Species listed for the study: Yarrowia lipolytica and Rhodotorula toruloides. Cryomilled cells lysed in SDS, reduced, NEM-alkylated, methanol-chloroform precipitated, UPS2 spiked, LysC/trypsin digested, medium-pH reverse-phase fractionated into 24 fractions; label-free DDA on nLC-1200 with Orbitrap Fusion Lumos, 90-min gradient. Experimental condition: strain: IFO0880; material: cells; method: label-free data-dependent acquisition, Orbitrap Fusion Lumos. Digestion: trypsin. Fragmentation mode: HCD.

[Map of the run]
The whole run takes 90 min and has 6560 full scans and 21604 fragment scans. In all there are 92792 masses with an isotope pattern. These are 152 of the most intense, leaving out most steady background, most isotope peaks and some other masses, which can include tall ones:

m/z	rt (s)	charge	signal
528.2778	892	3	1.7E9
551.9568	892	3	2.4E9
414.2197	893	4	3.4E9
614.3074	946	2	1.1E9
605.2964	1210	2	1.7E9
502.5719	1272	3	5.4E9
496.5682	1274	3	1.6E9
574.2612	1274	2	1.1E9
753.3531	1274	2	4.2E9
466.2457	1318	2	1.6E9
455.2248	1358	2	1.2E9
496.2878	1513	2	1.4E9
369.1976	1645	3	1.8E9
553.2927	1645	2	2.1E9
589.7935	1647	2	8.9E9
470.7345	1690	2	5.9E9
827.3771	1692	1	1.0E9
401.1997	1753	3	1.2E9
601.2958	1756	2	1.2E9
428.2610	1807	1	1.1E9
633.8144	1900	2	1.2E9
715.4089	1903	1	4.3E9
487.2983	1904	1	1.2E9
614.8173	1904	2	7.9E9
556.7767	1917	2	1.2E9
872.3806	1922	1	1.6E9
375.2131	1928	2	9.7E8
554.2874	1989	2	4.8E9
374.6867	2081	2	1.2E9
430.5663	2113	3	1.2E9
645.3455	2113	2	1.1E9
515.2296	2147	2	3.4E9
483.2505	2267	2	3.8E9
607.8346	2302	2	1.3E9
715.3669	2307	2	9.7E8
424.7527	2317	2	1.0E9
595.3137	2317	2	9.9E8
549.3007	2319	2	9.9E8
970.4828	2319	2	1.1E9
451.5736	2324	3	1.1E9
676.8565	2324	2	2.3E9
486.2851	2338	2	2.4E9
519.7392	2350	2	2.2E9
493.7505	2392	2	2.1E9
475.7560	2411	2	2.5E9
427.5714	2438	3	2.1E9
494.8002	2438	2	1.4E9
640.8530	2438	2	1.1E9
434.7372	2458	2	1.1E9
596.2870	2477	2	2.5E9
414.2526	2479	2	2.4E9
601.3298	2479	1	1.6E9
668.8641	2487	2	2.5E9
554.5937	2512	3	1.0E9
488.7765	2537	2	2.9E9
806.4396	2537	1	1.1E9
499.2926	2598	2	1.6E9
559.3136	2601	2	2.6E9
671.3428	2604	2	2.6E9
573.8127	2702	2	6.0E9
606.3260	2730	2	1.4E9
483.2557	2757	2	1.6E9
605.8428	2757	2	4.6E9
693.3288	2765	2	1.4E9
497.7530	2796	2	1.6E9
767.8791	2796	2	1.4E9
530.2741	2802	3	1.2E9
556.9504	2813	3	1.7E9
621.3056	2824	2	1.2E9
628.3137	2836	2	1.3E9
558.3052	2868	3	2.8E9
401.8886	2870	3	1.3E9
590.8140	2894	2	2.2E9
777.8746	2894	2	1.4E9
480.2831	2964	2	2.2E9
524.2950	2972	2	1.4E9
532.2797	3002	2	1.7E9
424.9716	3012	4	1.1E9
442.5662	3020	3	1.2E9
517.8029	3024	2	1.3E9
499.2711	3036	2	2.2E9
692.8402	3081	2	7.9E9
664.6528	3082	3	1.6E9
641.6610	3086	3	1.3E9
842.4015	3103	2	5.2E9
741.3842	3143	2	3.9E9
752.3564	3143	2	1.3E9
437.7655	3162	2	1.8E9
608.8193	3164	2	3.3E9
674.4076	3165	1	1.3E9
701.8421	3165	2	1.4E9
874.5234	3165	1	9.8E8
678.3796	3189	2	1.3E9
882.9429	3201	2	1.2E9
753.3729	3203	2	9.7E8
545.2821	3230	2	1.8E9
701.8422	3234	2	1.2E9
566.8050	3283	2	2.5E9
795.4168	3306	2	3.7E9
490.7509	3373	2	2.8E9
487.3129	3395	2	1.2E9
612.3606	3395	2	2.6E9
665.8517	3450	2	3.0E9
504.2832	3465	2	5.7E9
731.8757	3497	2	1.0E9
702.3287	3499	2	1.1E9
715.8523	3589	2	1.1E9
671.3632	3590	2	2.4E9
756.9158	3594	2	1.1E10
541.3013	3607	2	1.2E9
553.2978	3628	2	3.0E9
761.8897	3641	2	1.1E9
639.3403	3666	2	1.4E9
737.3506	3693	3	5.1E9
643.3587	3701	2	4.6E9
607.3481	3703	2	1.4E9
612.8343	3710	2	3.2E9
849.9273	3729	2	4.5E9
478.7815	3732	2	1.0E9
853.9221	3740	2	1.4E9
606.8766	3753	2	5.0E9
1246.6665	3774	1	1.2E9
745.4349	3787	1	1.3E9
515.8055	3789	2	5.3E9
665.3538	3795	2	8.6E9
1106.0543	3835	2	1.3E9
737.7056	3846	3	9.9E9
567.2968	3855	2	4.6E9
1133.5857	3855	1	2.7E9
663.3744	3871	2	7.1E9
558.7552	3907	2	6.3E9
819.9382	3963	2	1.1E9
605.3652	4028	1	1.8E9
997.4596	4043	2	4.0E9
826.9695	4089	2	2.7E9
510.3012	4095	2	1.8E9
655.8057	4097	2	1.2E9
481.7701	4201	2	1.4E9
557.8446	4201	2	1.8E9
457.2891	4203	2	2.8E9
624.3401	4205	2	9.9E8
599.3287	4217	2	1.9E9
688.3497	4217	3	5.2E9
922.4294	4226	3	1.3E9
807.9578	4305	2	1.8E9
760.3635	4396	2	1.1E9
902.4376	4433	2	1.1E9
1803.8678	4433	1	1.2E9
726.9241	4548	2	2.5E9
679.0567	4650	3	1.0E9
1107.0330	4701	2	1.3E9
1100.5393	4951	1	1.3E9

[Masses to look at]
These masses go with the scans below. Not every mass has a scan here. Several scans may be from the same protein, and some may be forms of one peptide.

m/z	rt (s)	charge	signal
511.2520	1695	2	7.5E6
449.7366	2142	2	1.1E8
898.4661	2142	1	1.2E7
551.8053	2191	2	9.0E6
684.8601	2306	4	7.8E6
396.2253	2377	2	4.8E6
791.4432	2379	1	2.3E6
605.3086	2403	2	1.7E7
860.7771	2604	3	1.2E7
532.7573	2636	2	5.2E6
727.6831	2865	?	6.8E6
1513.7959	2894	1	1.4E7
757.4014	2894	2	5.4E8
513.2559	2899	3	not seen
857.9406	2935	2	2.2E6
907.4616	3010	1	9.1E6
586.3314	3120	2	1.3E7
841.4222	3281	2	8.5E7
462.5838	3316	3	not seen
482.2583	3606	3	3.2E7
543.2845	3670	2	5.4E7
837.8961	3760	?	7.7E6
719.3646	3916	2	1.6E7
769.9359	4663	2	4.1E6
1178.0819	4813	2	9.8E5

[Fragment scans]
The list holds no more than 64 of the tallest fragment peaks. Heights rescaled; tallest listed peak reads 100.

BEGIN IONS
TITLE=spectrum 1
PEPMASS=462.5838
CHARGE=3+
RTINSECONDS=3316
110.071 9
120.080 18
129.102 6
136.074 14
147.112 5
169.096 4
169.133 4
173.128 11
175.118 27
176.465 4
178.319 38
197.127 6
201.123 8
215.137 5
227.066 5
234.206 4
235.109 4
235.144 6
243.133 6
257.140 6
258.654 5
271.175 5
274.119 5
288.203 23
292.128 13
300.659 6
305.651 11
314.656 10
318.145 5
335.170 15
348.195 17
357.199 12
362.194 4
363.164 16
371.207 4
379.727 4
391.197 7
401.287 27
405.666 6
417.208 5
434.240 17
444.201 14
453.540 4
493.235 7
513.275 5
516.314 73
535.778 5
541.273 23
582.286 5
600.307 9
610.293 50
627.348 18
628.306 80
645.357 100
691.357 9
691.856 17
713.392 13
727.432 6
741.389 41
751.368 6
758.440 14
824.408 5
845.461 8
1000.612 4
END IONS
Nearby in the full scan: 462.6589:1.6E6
Assignments: int(SL-CO) (173.128), y1 (175.118), int(SL) (201.123), int(LE-CO) (215.137), int(LE) (243.133), y2-NH3 (271.175), y2 (288.203), b6-H2O++ (305.651), b6++ (314.656), b7-H2O++ (362.194), y6-NH3++ (371.207), y6++ (379.727), y3 (401.287), b9++ (493.235), a5 (513.275), y4 (516.314), b5 (541.273), a6 (600.307), b6-H2O (610.293), y5-H2O (627.348), b6 (628.306), y5 (645.357), a7 (713.392), b7 (741.389), y6 (758.440)
Rank 1: PRESASLEDILR
Assignment confidence: 99%
From: Proteophosphoglycan ppg4 (AAT19DRAFT_8665, A0A2T0AHV2)

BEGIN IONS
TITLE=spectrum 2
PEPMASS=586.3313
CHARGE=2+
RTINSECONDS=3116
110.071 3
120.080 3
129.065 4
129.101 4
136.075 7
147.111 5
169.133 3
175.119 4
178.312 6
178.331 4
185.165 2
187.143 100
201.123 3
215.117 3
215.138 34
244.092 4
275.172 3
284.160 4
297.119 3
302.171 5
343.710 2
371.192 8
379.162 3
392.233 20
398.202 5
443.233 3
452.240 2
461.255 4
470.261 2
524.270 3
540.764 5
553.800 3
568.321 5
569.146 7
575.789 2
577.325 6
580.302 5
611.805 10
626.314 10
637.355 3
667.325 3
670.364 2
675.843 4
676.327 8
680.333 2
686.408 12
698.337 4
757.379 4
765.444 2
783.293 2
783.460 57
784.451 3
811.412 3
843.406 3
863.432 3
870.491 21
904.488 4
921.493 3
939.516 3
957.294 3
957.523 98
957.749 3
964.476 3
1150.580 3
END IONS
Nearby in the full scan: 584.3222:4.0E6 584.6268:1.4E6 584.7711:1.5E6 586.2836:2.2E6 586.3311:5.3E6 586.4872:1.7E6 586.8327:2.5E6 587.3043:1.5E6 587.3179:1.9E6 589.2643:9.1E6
Assignments: no ion series assigned
Rank 1: none found

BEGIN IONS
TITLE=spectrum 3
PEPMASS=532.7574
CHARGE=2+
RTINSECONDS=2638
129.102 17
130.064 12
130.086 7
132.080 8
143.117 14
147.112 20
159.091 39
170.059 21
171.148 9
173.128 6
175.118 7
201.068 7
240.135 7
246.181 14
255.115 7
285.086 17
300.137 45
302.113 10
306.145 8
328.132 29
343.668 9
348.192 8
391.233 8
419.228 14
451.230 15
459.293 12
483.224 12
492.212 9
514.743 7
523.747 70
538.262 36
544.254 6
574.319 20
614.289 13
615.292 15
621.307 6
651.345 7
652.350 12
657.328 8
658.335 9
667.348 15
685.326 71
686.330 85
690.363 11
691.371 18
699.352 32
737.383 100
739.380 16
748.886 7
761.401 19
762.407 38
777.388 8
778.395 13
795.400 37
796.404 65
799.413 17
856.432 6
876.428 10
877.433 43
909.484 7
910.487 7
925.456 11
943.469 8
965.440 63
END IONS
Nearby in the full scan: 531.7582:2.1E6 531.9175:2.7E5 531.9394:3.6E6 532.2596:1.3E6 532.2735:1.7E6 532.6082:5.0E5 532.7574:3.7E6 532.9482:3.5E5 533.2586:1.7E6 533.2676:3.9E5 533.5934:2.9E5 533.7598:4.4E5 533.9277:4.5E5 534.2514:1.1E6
Assignments: y1-H2O (129.102), y1-NH3 (130.086), y1 (147.112), y2 (246.181), a2 (300.137), b2 (328.132), y4 (459.293), y7++ (483.224), int(YDVN) (492.212), parent-H2O++ (523.747), y5 (574.319), y6 (737.383), y7 (965.440)
Rank 1: VC(+125.05)YDVNVK
Assignment confidence: 99%
From: ABC-2 type transporter-domain containing protein (AAT19DRAFT_14911, A0A2T0A989)

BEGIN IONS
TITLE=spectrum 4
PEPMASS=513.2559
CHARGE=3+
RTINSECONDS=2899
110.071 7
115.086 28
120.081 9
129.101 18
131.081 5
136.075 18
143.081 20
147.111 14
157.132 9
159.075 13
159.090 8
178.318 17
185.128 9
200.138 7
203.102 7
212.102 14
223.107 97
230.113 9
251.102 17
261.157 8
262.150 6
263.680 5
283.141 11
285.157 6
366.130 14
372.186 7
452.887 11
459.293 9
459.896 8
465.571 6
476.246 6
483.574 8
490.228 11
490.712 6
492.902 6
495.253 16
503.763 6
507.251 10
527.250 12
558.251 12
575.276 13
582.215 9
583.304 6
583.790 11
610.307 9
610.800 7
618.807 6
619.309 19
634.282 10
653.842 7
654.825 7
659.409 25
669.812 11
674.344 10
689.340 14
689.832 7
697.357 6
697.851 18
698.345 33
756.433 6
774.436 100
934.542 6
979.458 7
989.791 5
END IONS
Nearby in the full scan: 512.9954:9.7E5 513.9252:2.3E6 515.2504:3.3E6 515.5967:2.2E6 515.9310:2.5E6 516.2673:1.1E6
Assignments: a2 (115.086), y1-H2O (129.101), y2++ (131.081), b2 (143.081), y1 (147.111), b3-H2O (212.102), b3 (230.113), y2 (261.157), b4-H2O (283.141), int(LGN) (285.157), b5 (372.186), y9-NH3++ (490.228), parent-H2O+++ (507.251), y10++ (527.250), y11-NH3++ (575.276), y5-NH3 (582.215), y11++ (583.790), y12-H2O++ (610.307), y12-NH3++ (610.800), y12++ (619.309), y13++ (654.825), y14-H2O++ (689.340), y14-NH3++ (689.832), y14++ (698.345), y9-NH3 (979.458)
Rank 1: AASAALGNLAVNAENK plus an aluminium ion in place of three protons (+23.958 Da), site not determined
Assignment confidence: 40%
From: Vacuolar protein 8 (RHTO0S_33e00584g, A0A061BIJ2), if the peptide is right

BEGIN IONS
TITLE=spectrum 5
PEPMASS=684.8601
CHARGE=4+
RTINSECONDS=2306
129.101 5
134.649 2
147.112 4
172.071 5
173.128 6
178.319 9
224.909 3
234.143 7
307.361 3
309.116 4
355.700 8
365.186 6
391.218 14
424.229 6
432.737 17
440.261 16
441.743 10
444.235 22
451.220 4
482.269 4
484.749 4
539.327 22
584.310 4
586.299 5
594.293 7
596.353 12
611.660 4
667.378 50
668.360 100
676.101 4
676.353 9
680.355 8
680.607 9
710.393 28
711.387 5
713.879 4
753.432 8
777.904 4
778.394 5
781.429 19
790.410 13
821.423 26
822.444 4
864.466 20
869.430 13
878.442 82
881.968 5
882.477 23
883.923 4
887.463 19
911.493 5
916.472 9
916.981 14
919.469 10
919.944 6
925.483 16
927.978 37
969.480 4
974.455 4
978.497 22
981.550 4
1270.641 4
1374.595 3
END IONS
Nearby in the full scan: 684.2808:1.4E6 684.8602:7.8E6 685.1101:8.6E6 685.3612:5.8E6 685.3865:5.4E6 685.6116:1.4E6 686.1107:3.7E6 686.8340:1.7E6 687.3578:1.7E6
Assignments: y1-H2O (129.101), y1 (147.112), int(GN) (172.071), y2 (234.143), b7++ (355.700), y3 (365.186), b8++ (391.218), b9-H2O++ (432.737), b4 (440.261), b9++ (441.743), y9++ (444.235), b10-H2O++ (482.269), b5 (539.327), y6 (594.293), b6 (596.353), y20+++ (676.353), parent-H2O++++ (680.355), parent-NH3++++ (680.607), b7 (710.393), y14++ (713.879), a8 (753.432), y15++ (777.904), b8 (781.429), y8 (790.410), y16++ (821.423), b9-H2O (864.466), y17-H2O++ (869.430), y17++ (878.442), b17++ (881.968), b9 (882.477), y9 (887.463), b18-H2O++ (916.472), b18-NH3++ (916.981), y18-NH3++ (919.469), b18++ (925.483), y18++ (927.978), y19++ (978.497), b10 (981.550), y13 (1270.641)
Rank 1: RSPVVGNATVNSQRPQASPPVSAAMSK
Assignment confidence: 99%
From: BY PROTMAP: gi|472585211|gb|EMS22777.1| C6 transcription factor [Rhodosporidium toruloides NP11] gi|647400022|emb|CDR45106.1| RHTO0S10e05072g1_1 [Rhodosporidium toruloides] (FGENESH: predicted gene_6.195, A0A0K3CFR6)

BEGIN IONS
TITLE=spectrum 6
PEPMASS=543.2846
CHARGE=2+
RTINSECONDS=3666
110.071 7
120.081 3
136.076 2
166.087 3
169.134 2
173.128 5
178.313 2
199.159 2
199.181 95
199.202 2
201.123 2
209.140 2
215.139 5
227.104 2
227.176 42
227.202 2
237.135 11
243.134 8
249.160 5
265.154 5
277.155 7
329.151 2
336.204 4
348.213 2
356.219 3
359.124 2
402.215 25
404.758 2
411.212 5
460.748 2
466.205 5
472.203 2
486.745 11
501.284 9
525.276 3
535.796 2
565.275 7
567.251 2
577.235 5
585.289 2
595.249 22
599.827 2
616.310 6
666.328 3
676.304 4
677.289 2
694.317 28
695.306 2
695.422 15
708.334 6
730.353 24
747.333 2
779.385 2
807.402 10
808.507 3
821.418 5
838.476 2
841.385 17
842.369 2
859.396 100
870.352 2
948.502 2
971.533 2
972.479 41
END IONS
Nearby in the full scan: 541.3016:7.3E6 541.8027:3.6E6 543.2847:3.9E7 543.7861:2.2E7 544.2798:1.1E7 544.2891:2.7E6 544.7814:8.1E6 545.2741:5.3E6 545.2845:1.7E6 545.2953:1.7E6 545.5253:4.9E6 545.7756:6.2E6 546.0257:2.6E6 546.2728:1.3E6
Assignments: H immonium (110.071), F immonium (120.081), y1 (166.087), a2 (199.181), int(VH-CO) (209.140), int(LE-CO) (215.139), b2 (227.176), int(VH) (237.135), int(LE) (243.134), y2 (265.154), int(VHV) (336.204), b3 (356.219), int(END) (359.124), y3 (402.215), b7++ (411.212), b8++ (460.748), int(NDVH) (466.205), int(LEND) (472.203), y8++ (486.745), y4 (501.284), b5 (585.289), y5 (616.310), y6 (730.353), b7 (821.418), y7-H2O (841.385), y7-NH3 (842.369), y7 (859.396), y8 (972.479)
Rank 1: ILENDVHVF
Assignment confidence: 99%
From: Mitochondrial import inner membrane translocase subunit TIM44 (RHTO0S_01e15258g, A0A061AEZ6)

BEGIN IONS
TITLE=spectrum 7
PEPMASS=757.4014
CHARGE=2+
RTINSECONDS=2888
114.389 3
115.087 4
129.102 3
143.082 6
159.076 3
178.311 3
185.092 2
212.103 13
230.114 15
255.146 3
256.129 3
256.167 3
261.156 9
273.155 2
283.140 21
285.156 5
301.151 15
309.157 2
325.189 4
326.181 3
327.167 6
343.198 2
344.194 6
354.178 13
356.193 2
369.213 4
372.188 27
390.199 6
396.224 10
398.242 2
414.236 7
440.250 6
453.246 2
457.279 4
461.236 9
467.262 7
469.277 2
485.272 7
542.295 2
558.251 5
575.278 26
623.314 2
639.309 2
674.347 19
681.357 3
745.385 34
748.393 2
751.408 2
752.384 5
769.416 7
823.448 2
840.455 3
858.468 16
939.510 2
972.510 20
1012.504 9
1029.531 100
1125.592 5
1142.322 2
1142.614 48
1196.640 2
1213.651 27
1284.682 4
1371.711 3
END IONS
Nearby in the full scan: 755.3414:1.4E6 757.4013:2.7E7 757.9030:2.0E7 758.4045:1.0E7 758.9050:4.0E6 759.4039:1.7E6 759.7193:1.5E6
Assignments: a2 (115.087), y1-H2O (129.102), b2 (143.082), int(AS) (159.076), b3-H2O (212.103), b3 (230.114), int(AAL) (256.167), y2 (261.156), a4 (273.155), b4-H2O (283.140), int(LGN) (285.156), b4 (301.151), int(SAAL) (343.198), a5 (344.194), b5-H2O (354.178), int(ALGN) (356.193), b5 (372.188), y3 (390.199), int(LGNL) (398.242), a6 (457.279), y4 (461.236), b6-H2O (467.262), b6 (485.272), b7 (542.295), y5-NH3 (558.251), y5 (575.278), b8-NH3 (639.309), y6 (674.347), y7 (745.385), parent-H2O++ (748.393), b9-H2O (751.408), b9 (769.416), b10 (840.455), y8 (858.468), y9 (972.510), y10-NH3 (1012.504), y10 (1029.531), y11-NH3 (1125.592), y11 (1142.614), y12-NH3 (1196.640), y12 (1213.651), y13 (1284.682), y14 (1371.711)
Rank 1: AASAALGNLAVNAENK
Assignment confidence: 99%
From: Vacuolar protein 8 (RHTO0S_33e00584g, A0A061BIJ2)

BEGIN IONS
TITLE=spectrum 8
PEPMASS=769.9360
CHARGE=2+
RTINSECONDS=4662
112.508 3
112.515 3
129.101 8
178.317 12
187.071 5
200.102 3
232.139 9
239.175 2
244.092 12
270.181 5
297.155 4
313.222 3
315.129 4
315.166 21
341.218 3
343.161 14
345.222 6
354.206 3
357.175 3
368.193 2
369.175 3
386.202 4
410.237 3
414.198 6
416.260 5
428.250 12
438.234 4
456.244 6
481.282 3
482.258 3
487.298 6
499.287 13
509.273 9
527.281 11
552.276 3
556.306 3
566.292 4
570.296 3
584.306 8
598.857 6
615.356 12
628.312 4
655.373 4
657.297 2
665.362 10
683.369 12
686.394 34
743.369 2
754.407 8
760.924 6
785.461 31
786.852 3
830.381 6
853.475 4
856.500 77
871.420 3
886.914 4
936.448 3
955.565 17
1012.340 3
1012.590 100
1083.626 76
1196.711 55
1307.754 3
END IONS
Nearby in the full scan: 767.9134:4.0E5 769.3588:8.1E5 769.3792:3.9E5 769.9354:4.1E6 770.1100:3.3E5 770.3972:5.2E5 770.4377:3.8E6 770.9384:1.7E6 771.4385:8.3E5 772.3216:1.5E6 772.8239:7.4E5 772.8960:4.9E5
Assignments: b2 (187.071), int(AQ) (200.102), y2 (232.139), b3 (244.092), int(GVL) (270.181), a4 (315.166), int(GVLA) (341.218), b4 (343.161), y3 (345.222), y4 (416.260), a5 (428.250), b5-H2O (438.234), b5 (456.244), y5 (487.298), a6 (499.287), b6-H2O (509.273), b6 (527.281), a7 (556.306), b7-H2O (566.292), b7 (584.306), y13++ (598.857), y6 (615.356), a8 (655.373), b8-H2O (665.362), b8 (683.369), y7 (686.394), b9 (754.407), parent-H2O++ (760.924), y8 (785.461), b10 (853.475), y9 (856.500), y10 (955.565), y11 (1012.590), y12 (1083.626), y13 (1196.711)
Rank 1: GEGVLAGVAVAQAALGR
Assignment confidence: 99%
From: BY PROTMAP: gi|342321061|gb|EGU12999.1| Proteophosphoglycan ppg4 [Rhodotorula glutinis ATCC 204091] (FGENESH: predicted gene_5.580, A0A0K3CBP0)

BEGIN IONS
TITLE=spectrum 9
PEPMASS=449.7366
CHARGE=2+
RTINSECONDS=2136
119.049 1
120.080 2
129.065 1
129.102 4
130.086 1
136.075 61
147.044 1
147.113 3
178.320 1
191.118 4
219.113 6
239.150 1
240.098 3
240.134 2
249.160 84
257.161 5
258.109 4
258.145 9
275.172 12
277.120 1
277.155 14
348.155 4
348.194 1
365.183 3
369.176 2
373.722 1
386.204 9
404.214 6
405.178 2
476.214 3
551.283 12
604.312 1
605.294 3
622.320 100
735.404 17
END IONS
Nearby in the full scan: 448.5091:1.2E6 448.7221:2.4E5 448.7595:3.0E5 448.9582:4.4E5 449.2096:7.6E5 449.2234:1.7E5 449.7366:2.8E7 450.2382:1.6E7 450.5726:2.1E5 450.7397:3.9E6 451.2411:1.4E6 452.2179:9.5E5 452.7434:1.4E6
Assignments: F immonium (120.080), y1-H2O (129.102), y1-NH3 (130.086), Y immonium (136.075), y1 (147.113), int(AF-CO) (191.118), int(AF) (219.113), int(EQ-H2O) (240.098), a2 (249.160), y2-H2O (257.161), int(EQ) (258.109), y2-NH3 (258.145), y2 (275.172), int(FE) (277.120), b2 (277.155), int(AFE) (348.155), b3 (348.194), y3-H2O (386.204), y3 (404.214), int(FEQ) (405.178), int(AFEQ) (476.214), y4 (551.283), y5-H2O (604.312), y5-NH3 (605.294), y5 (622.320), y6 (735.404)
Rank 1: YIAFEQK
Assignment confidence: 99%
From: Calcium-transporting ATPase (AAT19DRAFT_15156, A0A2T0A6F2)

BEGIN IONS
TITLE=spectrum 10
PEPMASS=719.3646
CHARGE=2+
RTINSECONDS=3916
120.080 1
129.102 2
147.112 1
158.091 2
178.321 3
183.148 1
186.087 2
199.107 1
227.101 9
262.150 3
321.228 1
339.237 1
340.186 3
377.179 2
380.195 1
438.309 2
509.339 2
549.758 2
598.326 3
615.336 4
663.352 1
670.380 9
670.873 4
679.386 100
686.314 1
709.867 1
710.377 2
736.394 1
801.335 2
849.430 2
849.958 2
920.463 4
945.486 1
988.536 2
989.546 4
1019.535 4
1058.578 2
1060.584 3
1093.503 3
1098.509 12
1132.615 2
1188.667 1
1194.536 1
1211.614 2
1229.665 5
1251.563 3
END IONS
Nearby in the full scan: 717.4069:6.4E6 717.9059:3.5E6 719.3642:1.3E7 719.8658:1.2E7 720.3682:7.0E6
Assignments: no ion series assigned
Rank 1: no confident match

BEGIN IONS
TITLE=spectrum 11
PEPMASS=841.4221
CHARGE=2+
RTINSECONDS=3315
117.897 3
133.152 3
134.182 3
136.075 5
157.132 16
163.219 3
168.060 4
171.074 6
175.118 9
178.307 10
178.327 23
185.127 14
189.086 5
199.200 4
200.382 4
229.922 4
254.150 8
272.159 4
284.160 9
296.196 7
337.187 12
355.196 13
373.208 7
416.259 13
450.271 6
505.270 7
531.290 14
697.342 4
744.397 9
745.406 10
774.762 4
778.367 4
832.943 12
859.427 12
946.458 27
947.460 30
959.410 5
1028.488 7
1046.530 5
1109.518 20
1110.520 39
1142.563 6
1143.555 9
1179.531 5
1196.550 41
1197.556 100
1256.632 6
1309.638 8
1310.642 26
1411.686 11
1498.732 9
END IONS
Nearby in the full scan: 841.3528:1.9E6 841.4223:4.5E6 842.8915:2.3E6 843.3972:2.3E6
Assignments: Y immonium (136.075), a2 (157.132), y1 (175.118), b2 (185.127), b3-H2O (254.150), b3 (272.159), b4-H2O (355.196), b4 (373.208), y3 (416.259), y4 (531.290), y6 (744.397), y7 (859.427), y8 (946.458), y8 isotope (947.460), y9 (1109.518), y10-NH3 (1179.531), y10 (1196.550), y11 (1309.638)
Rank 1: ALSTLSYSDNVDLQR
Assignment confidence: 99%
From: Vacuolar protein 8 (RHTO0S_33e00584g, A0A061BIJ2)

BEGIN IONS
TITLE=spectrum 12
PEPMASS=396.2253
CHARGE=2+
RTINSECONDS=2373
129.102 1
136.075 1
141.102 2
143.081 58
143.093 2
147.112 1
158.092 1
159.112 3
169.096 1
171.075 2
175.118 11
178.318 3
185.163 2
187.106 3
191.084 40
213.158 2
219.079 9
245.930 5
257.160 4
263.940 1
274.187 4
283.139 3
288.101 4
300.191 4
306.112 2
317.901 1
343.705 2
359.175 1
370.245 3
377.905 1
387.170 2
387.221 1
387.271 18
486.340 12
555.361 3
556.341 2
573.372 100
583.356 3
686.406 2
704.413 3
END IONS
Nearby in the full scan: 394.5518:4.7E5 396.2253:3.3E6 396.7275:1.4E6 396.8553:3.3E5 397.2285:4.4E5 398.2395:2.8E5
Assignments: y1-NH3 (158.092), int(SV-CO) (159.112), int(SV-H2O) (169.096), y1 (175.118), int(VL-CO) (185.163), int(SV) (187.106), a2 (191.084), int(VL) (213.158), b2 (219.079), y2-NH3 (257.160), y2 (274.187), b3-H2O (288.101), int(SVL) (300.191), b3 (306.112), y6-H2O++ (343.705), y3-NH3 (370.245), b4-H2O (387.170), parent-H2O++ (387.221), y3 (387.271), y4 (486.340), y5-H2O (555.361), y5-NH3 (556.341), y5 (573.372), y6-H2O (686.406), y6 (704.413)
Rank 1: SMSVLVR
Assignment confidence: 99%
From: Calcium-transporting ATPase (AAT19DRAFT_15156, A0A2T0A6F2)

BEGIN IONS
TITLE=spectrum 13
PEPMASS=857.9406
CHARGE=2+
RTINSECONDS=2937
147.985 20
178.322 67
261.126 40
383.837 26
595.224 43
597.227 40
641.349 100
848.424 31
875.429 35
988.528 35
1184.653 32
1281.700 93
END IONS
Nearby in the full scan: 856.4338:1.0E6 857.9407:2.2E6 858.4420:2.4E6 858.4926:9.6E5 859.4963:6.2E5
Assignments: int(YP) (261.126), y12++ (641.349), y8 (875.429), y9 (988.528), y11 (1184.653), y12 (1281.700)
Rank 1: ASSSTPPVIGSAPQYPR
Assignment confidence: 90%
From: RHTO0S06e07118g1_1 (RHTO0S_06e07118g, A0A061B4A5)

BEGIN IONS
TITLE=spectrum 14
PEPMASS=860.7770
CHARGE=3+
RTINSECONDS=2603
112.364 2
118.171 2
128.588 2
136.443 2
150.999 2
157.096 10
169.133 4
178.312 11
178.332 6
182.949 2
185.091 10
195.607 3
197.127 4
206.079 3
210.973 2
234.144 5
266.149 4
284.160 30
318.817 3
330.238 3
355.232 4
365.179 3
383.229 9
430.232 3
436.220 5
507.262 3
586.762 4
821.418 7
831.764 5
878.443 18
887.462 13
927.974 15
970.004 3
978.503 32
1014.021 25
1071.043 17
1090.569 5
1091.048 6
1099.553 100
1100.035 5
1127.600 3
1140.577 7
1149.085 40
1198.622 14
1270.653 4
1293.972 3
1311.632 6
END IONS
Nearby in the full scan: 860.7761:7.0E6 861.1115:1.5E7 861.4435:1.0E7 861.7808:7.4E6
Against scan 5, this peptide measures about 156.10 Da lighter. Shared peaks include that scan's y2, y3, y9, y13, y16++, y17++, y18++ and y19++. Moved by the same mass: scan 5's b4 to 284.160 (b3 here), b5 to 383.229 (b4 here).
Assignments: a2 (157.096), int(PV-CO) (169.133), b2 (185.091), int(PV) (197.127), y2 (234.144), b3-H2O (266.149), b3 (284.160), a4 (355.232), y3 (365.179), b4 (383.229), y4 (436.220), y5 (507.262), y16++ (821.418), y25+++ (831.764), y17++ (878.443), y9 (887.462), y18++ (927.974), y19++ (978.503), y20++ (1014.021), y21++ (1071.043), y22-NH3++ (1091.048), y22++ (1099.553), y23-NH3++ (1140.577), y23++ (1149.085), y24++ (1198.622), y13 (1270.653)
Rank 1: SPVVGNATVNSQRPQASPPVSAAMSK
Assignment confidence: 99%
From: BY PROTMAP: gi|472585211|gb|EMS22777.1| C6 transcription factor [Rhodosporidium toruloides NP11] gi|647400022|emb|CDR45106.1| RHTO0S10e05072g1_1 [Rhodosporidium toruloides] (FGENESH: predicted gene_6.195, A0A0K3CFR6)

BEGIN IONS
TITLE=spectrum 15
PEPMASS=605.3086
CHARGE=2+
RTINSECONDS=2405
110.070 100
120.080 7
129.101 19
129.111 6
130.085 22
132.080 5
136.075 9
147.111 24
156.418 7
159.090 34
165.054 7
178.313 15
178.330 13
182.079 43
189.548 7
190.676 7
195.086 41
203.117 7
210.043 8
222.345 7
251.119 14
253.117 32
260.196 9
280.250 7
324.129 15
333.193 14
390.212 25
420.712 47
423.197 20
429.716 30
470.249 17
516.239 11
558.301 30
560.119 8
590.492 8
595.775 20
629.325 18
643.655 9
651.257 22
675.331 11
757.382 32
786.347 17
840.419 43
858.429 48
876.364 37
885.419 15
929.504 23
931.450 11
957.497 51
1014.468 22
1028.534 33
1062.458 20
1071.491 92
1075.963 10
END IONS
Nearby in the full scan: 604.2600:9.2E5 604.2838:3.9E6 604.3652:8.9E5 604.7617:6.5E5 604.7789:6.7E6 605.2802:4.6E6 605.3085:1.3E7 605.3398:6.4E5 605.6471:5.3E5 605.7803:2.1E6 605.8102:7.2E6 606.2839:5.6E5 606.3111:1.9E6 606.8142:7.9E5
Assignments: Y immonium (136.075), y1 (182.079), y2 (253.117), b7-H2O++ (420.712), b7++ (429.716), b8-H2O++ (470.249), b4 (516.239), b5 (629.325), b6 (757.382), b7-H2O (840.419), b7 (858.429), a8 (929.504), b8 (957.497), b9 (1028.534)
Rank 1: RTEELQTVAY
Assignment confidence: 99%
From: BY PROTMAP: gi|472586274|gb|EMS23802.1| heat shock transcription factor [Rhodosporidium toruloides NP11] gi|647397640|emb|CDR40844.1| RHTO0S05e07866g1_1 [Rhodosporidium toruloides] (FGENESH: predicted gene_12.184, A0A0K3CMF8)

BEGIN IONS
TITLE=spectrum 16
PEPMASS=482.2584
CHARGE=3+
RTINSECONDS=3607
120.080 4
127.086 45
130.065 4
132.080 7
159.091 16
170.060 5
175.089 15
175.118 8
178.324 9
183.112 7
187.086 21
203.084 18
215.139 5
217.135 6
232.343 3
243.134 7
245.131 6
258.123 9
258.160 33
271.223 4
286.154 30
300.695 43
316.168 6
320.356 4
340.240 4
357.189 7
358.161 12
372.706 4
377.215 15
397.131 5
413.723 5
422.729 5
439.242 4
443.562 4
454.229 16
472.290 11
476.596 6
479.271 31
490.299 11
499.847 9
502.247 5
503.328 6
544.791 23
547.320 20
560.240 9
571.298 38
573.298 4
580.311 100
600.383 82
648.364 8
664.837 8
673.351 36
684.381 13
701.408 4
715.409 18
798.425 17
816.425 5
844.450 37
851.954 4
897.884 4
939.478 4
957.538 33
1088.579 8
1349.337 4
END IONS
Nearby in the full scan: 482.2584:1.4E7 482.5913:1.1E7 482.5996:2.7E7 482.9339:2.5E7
Assignments: W immonium (159.091), int(AM-CO) (175.089), int(AM) (203.084), int(LE-CO) (215.139), int(ML-CO) (217.135), int(LE) (243.134), int(ML) (245.131), int(WA) (258.123), a2 (258.160), b2 (286.154), y5++ (300.695), int(AML) (316.168), b3 (357.189), int(LED) (358.161), y7-H2O++ (413.723), y7++ (422.729), y8++ (479.271), int(WAML) (502.247), y4 (503.328), y9++ (544.791), y10++ (580.311), y5 (600.383), y11-NH3++ (664.837), y11++ (673.351), y6 (715.409), y7 (844.450), y8 (957.538), y9 (1088.579)
Rank 1: VWAMLEDPSLRK
Assignment confidence: 99%
From: a variant or close relative of BY PROTMAP: gi|472586274|gb|EMS23802.1| heat shock transcription factor [Rhodosporidium toruloides NP11] gi|647397640|emb|CDR40844.1| RHTO0S05e07866g1_1 [Rhodosporidium toruloides] (FGENESH: predicted gene_12.184, A0A0K3CMF8)

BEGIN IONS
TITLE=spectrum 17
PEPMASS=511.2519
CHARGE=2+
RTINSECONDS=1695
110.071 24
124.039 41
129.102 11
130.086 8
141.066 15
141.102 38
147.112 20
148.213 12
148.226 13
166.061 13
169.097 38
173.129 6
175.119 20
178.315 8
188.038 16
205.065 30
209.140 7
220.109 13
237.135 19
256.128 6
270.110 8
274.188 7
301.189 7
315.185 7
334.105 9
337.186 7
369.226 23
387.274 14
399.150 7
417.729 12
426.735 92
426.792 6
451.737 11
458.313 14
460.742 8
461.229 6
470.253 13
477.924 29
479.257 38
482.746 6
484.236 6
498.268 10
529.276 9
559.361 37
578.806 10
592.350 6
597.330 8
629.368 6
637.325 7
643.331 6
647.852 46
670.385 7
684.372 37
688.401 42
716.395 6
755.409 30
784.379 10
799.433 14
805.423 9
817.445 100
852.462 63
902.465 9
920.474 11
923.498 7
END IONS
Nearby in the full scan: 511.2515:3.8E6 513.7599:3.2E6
Assignments: b2-CH4SO (141.066), y1 (175.119), b2 (205.065), b3-CH4SO (270.110), y2 (274.188), b3 (334.105), y3 (387.274), b4-CH4SO (399.150), y4 (458.313), parent-CH4SO++ (479.257), y8++ (482.746), y5 (559.361), y6-H2O (670.385), y6 (688.401), y7-H2O (799.433), y7 (817.445)
Rank 1: GM(+15.99)EETALVR
Assignment confidence: 99%
From: Mitochondrial import inner membrane translocase subunit TIM44 (RHTO0S_01e15258g, A0A061AEZ6)

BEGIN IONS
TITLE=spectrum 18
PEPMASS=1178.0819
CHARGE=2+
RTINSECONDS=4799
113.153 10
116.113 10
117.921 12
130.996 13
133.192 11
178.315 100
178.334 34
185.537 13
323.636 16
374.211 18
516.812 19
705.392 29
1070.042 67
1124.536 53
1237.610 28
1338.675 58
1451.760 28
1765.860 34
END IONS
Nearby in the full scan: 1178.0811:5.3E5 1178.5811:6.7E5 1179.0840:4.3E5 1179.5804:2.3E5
Assignments: int(LM(+15.99)L) (374.211), y6 (705.392), y19++ (1070.042), y10 (1124.536), y11 (1237.610), y12 (1338.675), y13 (1451.760), y16 (1765.860)
Rank 1: ESPYLGEQLTLSNSMGLM(+15.99)LQK
Assignment confidence: 90%
From: Squalene synthase (FGENESH: predicted gene_9.285, A0A0K3CJE1)

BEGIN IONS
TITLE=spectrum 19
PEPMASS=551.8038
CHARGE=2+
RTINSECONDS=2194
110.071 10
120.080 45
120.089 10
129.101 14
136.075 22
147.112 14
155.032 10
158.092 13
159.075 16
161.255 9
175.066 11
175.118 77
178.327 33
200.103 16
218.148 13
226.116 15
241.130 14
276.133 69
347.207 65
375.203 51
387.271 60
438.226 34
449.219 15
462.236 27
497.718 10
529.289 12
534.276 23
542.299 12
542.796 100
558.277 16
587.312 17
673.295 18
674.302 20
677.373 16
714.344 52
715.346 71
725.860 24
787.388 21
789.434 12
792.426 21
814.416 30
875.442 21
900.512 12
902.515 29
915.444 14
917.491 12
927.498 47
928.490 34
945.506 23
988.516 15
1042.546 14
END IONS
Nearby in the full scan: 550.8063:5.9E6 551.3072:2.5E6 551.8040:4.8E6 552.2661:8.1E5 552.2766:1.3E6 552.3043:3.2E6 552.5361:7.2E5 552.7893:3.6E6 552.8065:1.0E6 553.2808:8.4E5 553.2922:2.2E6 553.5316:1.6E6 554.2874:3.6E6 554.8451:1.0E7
Assignments: no ion series assigned
Rank 1: unassigned

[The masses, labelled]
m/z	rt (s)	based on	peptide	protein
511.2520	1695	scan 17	GM(+15.99)EETALVR	Mitochondrial import inner membrane translocase subunit TIM44 (A0A061AEZ6)
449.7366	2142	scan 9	YIAFEQK	Calcium-transporting ATPase (A0A2T0A6F2)
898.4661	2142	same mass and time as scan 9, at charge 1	YIAFEQK	Calcium-transporting ATPase (A0A2T0A6F2)
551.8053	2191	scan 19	unlabelled	-
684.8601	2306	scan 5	RSPVVGNATVNSQRPQASPPVSAAMSK	BY PROTMAP: gi|472585211|gb|EMS22777.1| C6 transcription factor [Rhodosporidium toruloides NP11] gi|647400022|emb|CDR45106.1| RHTO0S10e05072g1_1 [Rhodosporidium toruloides] (A0A0K3CFR6)
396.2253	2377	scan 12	SMSVLVR	Calcium-transporting ATPase (A0A2T0A6F2)
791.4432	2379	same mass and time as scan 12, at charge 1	SMSVLVR	Calcium-transporting ATPase (A0A2T0A6F2)
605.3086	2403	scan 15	RTEELQTVAY	BY PROTMAP: gi|472586274|gb|EMS23802.1| heat shock transcription factor [Rhodosporidium toruloides NP11] gi|647397640|emb|CDR40844.1| RHTO0S05e07866g1_1 [Rhodosporidium toruloides] (A0A0K3CMF8)
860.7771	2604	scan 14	SPVVGNATVNSQRPQASPPVSAAMSK	BY PROTMAP: gi|472585211|gb|EMS22777.1| C6 transcription factor [Rhodosporidium toruloides NP11] gi|647400022|emb|CDR45106.1| RHTO0S10e05072g1_1 [Rhodosporidium toruloides] (A0A0K3CFR6)
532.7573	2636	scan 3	VC(+125.05)YDVNVK	ABC-2 type transporter-domain containing protein (A0A2T0A989)
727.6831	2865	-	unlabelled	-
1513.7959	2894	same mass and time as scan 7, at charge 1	AASAALGNLAVNAENK	Vacuolar protein 8 (A0A061BIJ2)
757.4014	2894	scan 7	AASAALGNLAVNAENK	Vacuolar protein 8 (A0A061BIJ2)
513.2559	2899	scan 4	AASAALGNLAVNAENK with an aluminium ion in place of three protons (+23.958 Da); the site is not settled (only a guess)	Vacuolar protein 8 (A0A061BIJ2), if the peptide is right
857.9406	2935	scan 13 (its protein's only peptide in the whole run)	ASSSTPPVIGSAPQYPR	RHTO0S06e07118g1_1 (A0A061B4A5) (rests on one peptide)
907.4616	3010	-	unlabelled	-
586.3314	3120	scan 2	unlabelled	-
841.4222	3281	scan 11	ALSTLSYSDNVDLQR	Vacuolar protein 8 (A0A061BIJ2)
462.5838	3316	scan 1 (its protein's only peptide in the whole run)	PRESASLEDILR	Proteophosphoglycan ppg4 (A0A2T0AHV2) (rests on one peptide)
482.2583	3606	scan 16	VWAMLEDPSLRK	a variant or close relative of BY PROTMAP: gi|472586274|gb|EMS23802.1| heat shock transcription factor [Rhodosporidium toruloides NP11] gi|647397640|emb|CDR40844.1| RHTO0S05e07866g1_1 [Rhodosporidium toruloides] (A0A0K3CMF8)
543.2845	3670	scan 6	ILENDVHVF	Mitochondrial import inner membrane translocase subunit TIM44 (A0A061AEZ6)
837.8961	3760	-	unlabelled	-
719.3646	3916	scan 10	unlabelled	-
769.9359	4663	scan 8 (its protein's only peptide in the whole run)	GEGVLAGVAVAQAALGR	BY PROTMAP: gi|342321061|gb|EGU12999.1| Proteophosphoglycan ppg4 [Rhodotorula glutinis ATCC 204091] (A0A0K3CBP0) (rests on one peptide)
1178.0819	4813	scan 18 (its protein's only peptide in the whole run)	ESPYLGEQLTLSNSMGLM(+15.99)LQK	Squalene synthase (A0A0K3CJE1) (rests on one peptide)

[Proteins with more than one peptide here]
- Scans 5 and 14: 2 peptides of BY PROTMAP: gi|472585211|gb|EMS22777.1| C6 transcription factor [Rhodosporidium toruloides NP11] gi|647400022|emb|CDR45106.1| RHTO0S10e05072g1_1 [Rhodosporidium toruloides] (FGENESH: predicted gene_6.195, A0A0K3CFR6). These scans cover residues 734-760 of its 994 residues.
- Scans 6 and 17: 2 peptides of Mitochondrial import inner membrane translocase subunit TIM44 (RHTO0S_01e15258g, A0A061AEZ6). These scans cover residues 155-163 and 398-406 of its 468 residues.
- Scans 7 and 11: 2 peptides of Vacuolar protein 8 (RHTO0S_33e00584g, A0A061BIJ2). These scans cover residues 52-66 and 105-120 of its 560 residues. Scan 4 may belong here too.
- Scans 9 and 12: 2 peptides of Calcium-transporting ATPase (AAT19DRAFT_15156, A0A2T0A6F2). These scans cover residues 491-497 and 577-583 of its 994 residues.
- Scans 15 and 16: 2 peptides of BY PROTMAP: gi|472586274|gb|EMS23802.1| heat shock transcription factor [Rhodosporidium toruloides NP11] gi|647397640|emb|CDR40844.1| RHTO0S05e07866g1_1 [Rhodosporidium toruloides] (FGENESH: predicted gene_12.184, A0A0K3CMF8) or of its close relatives.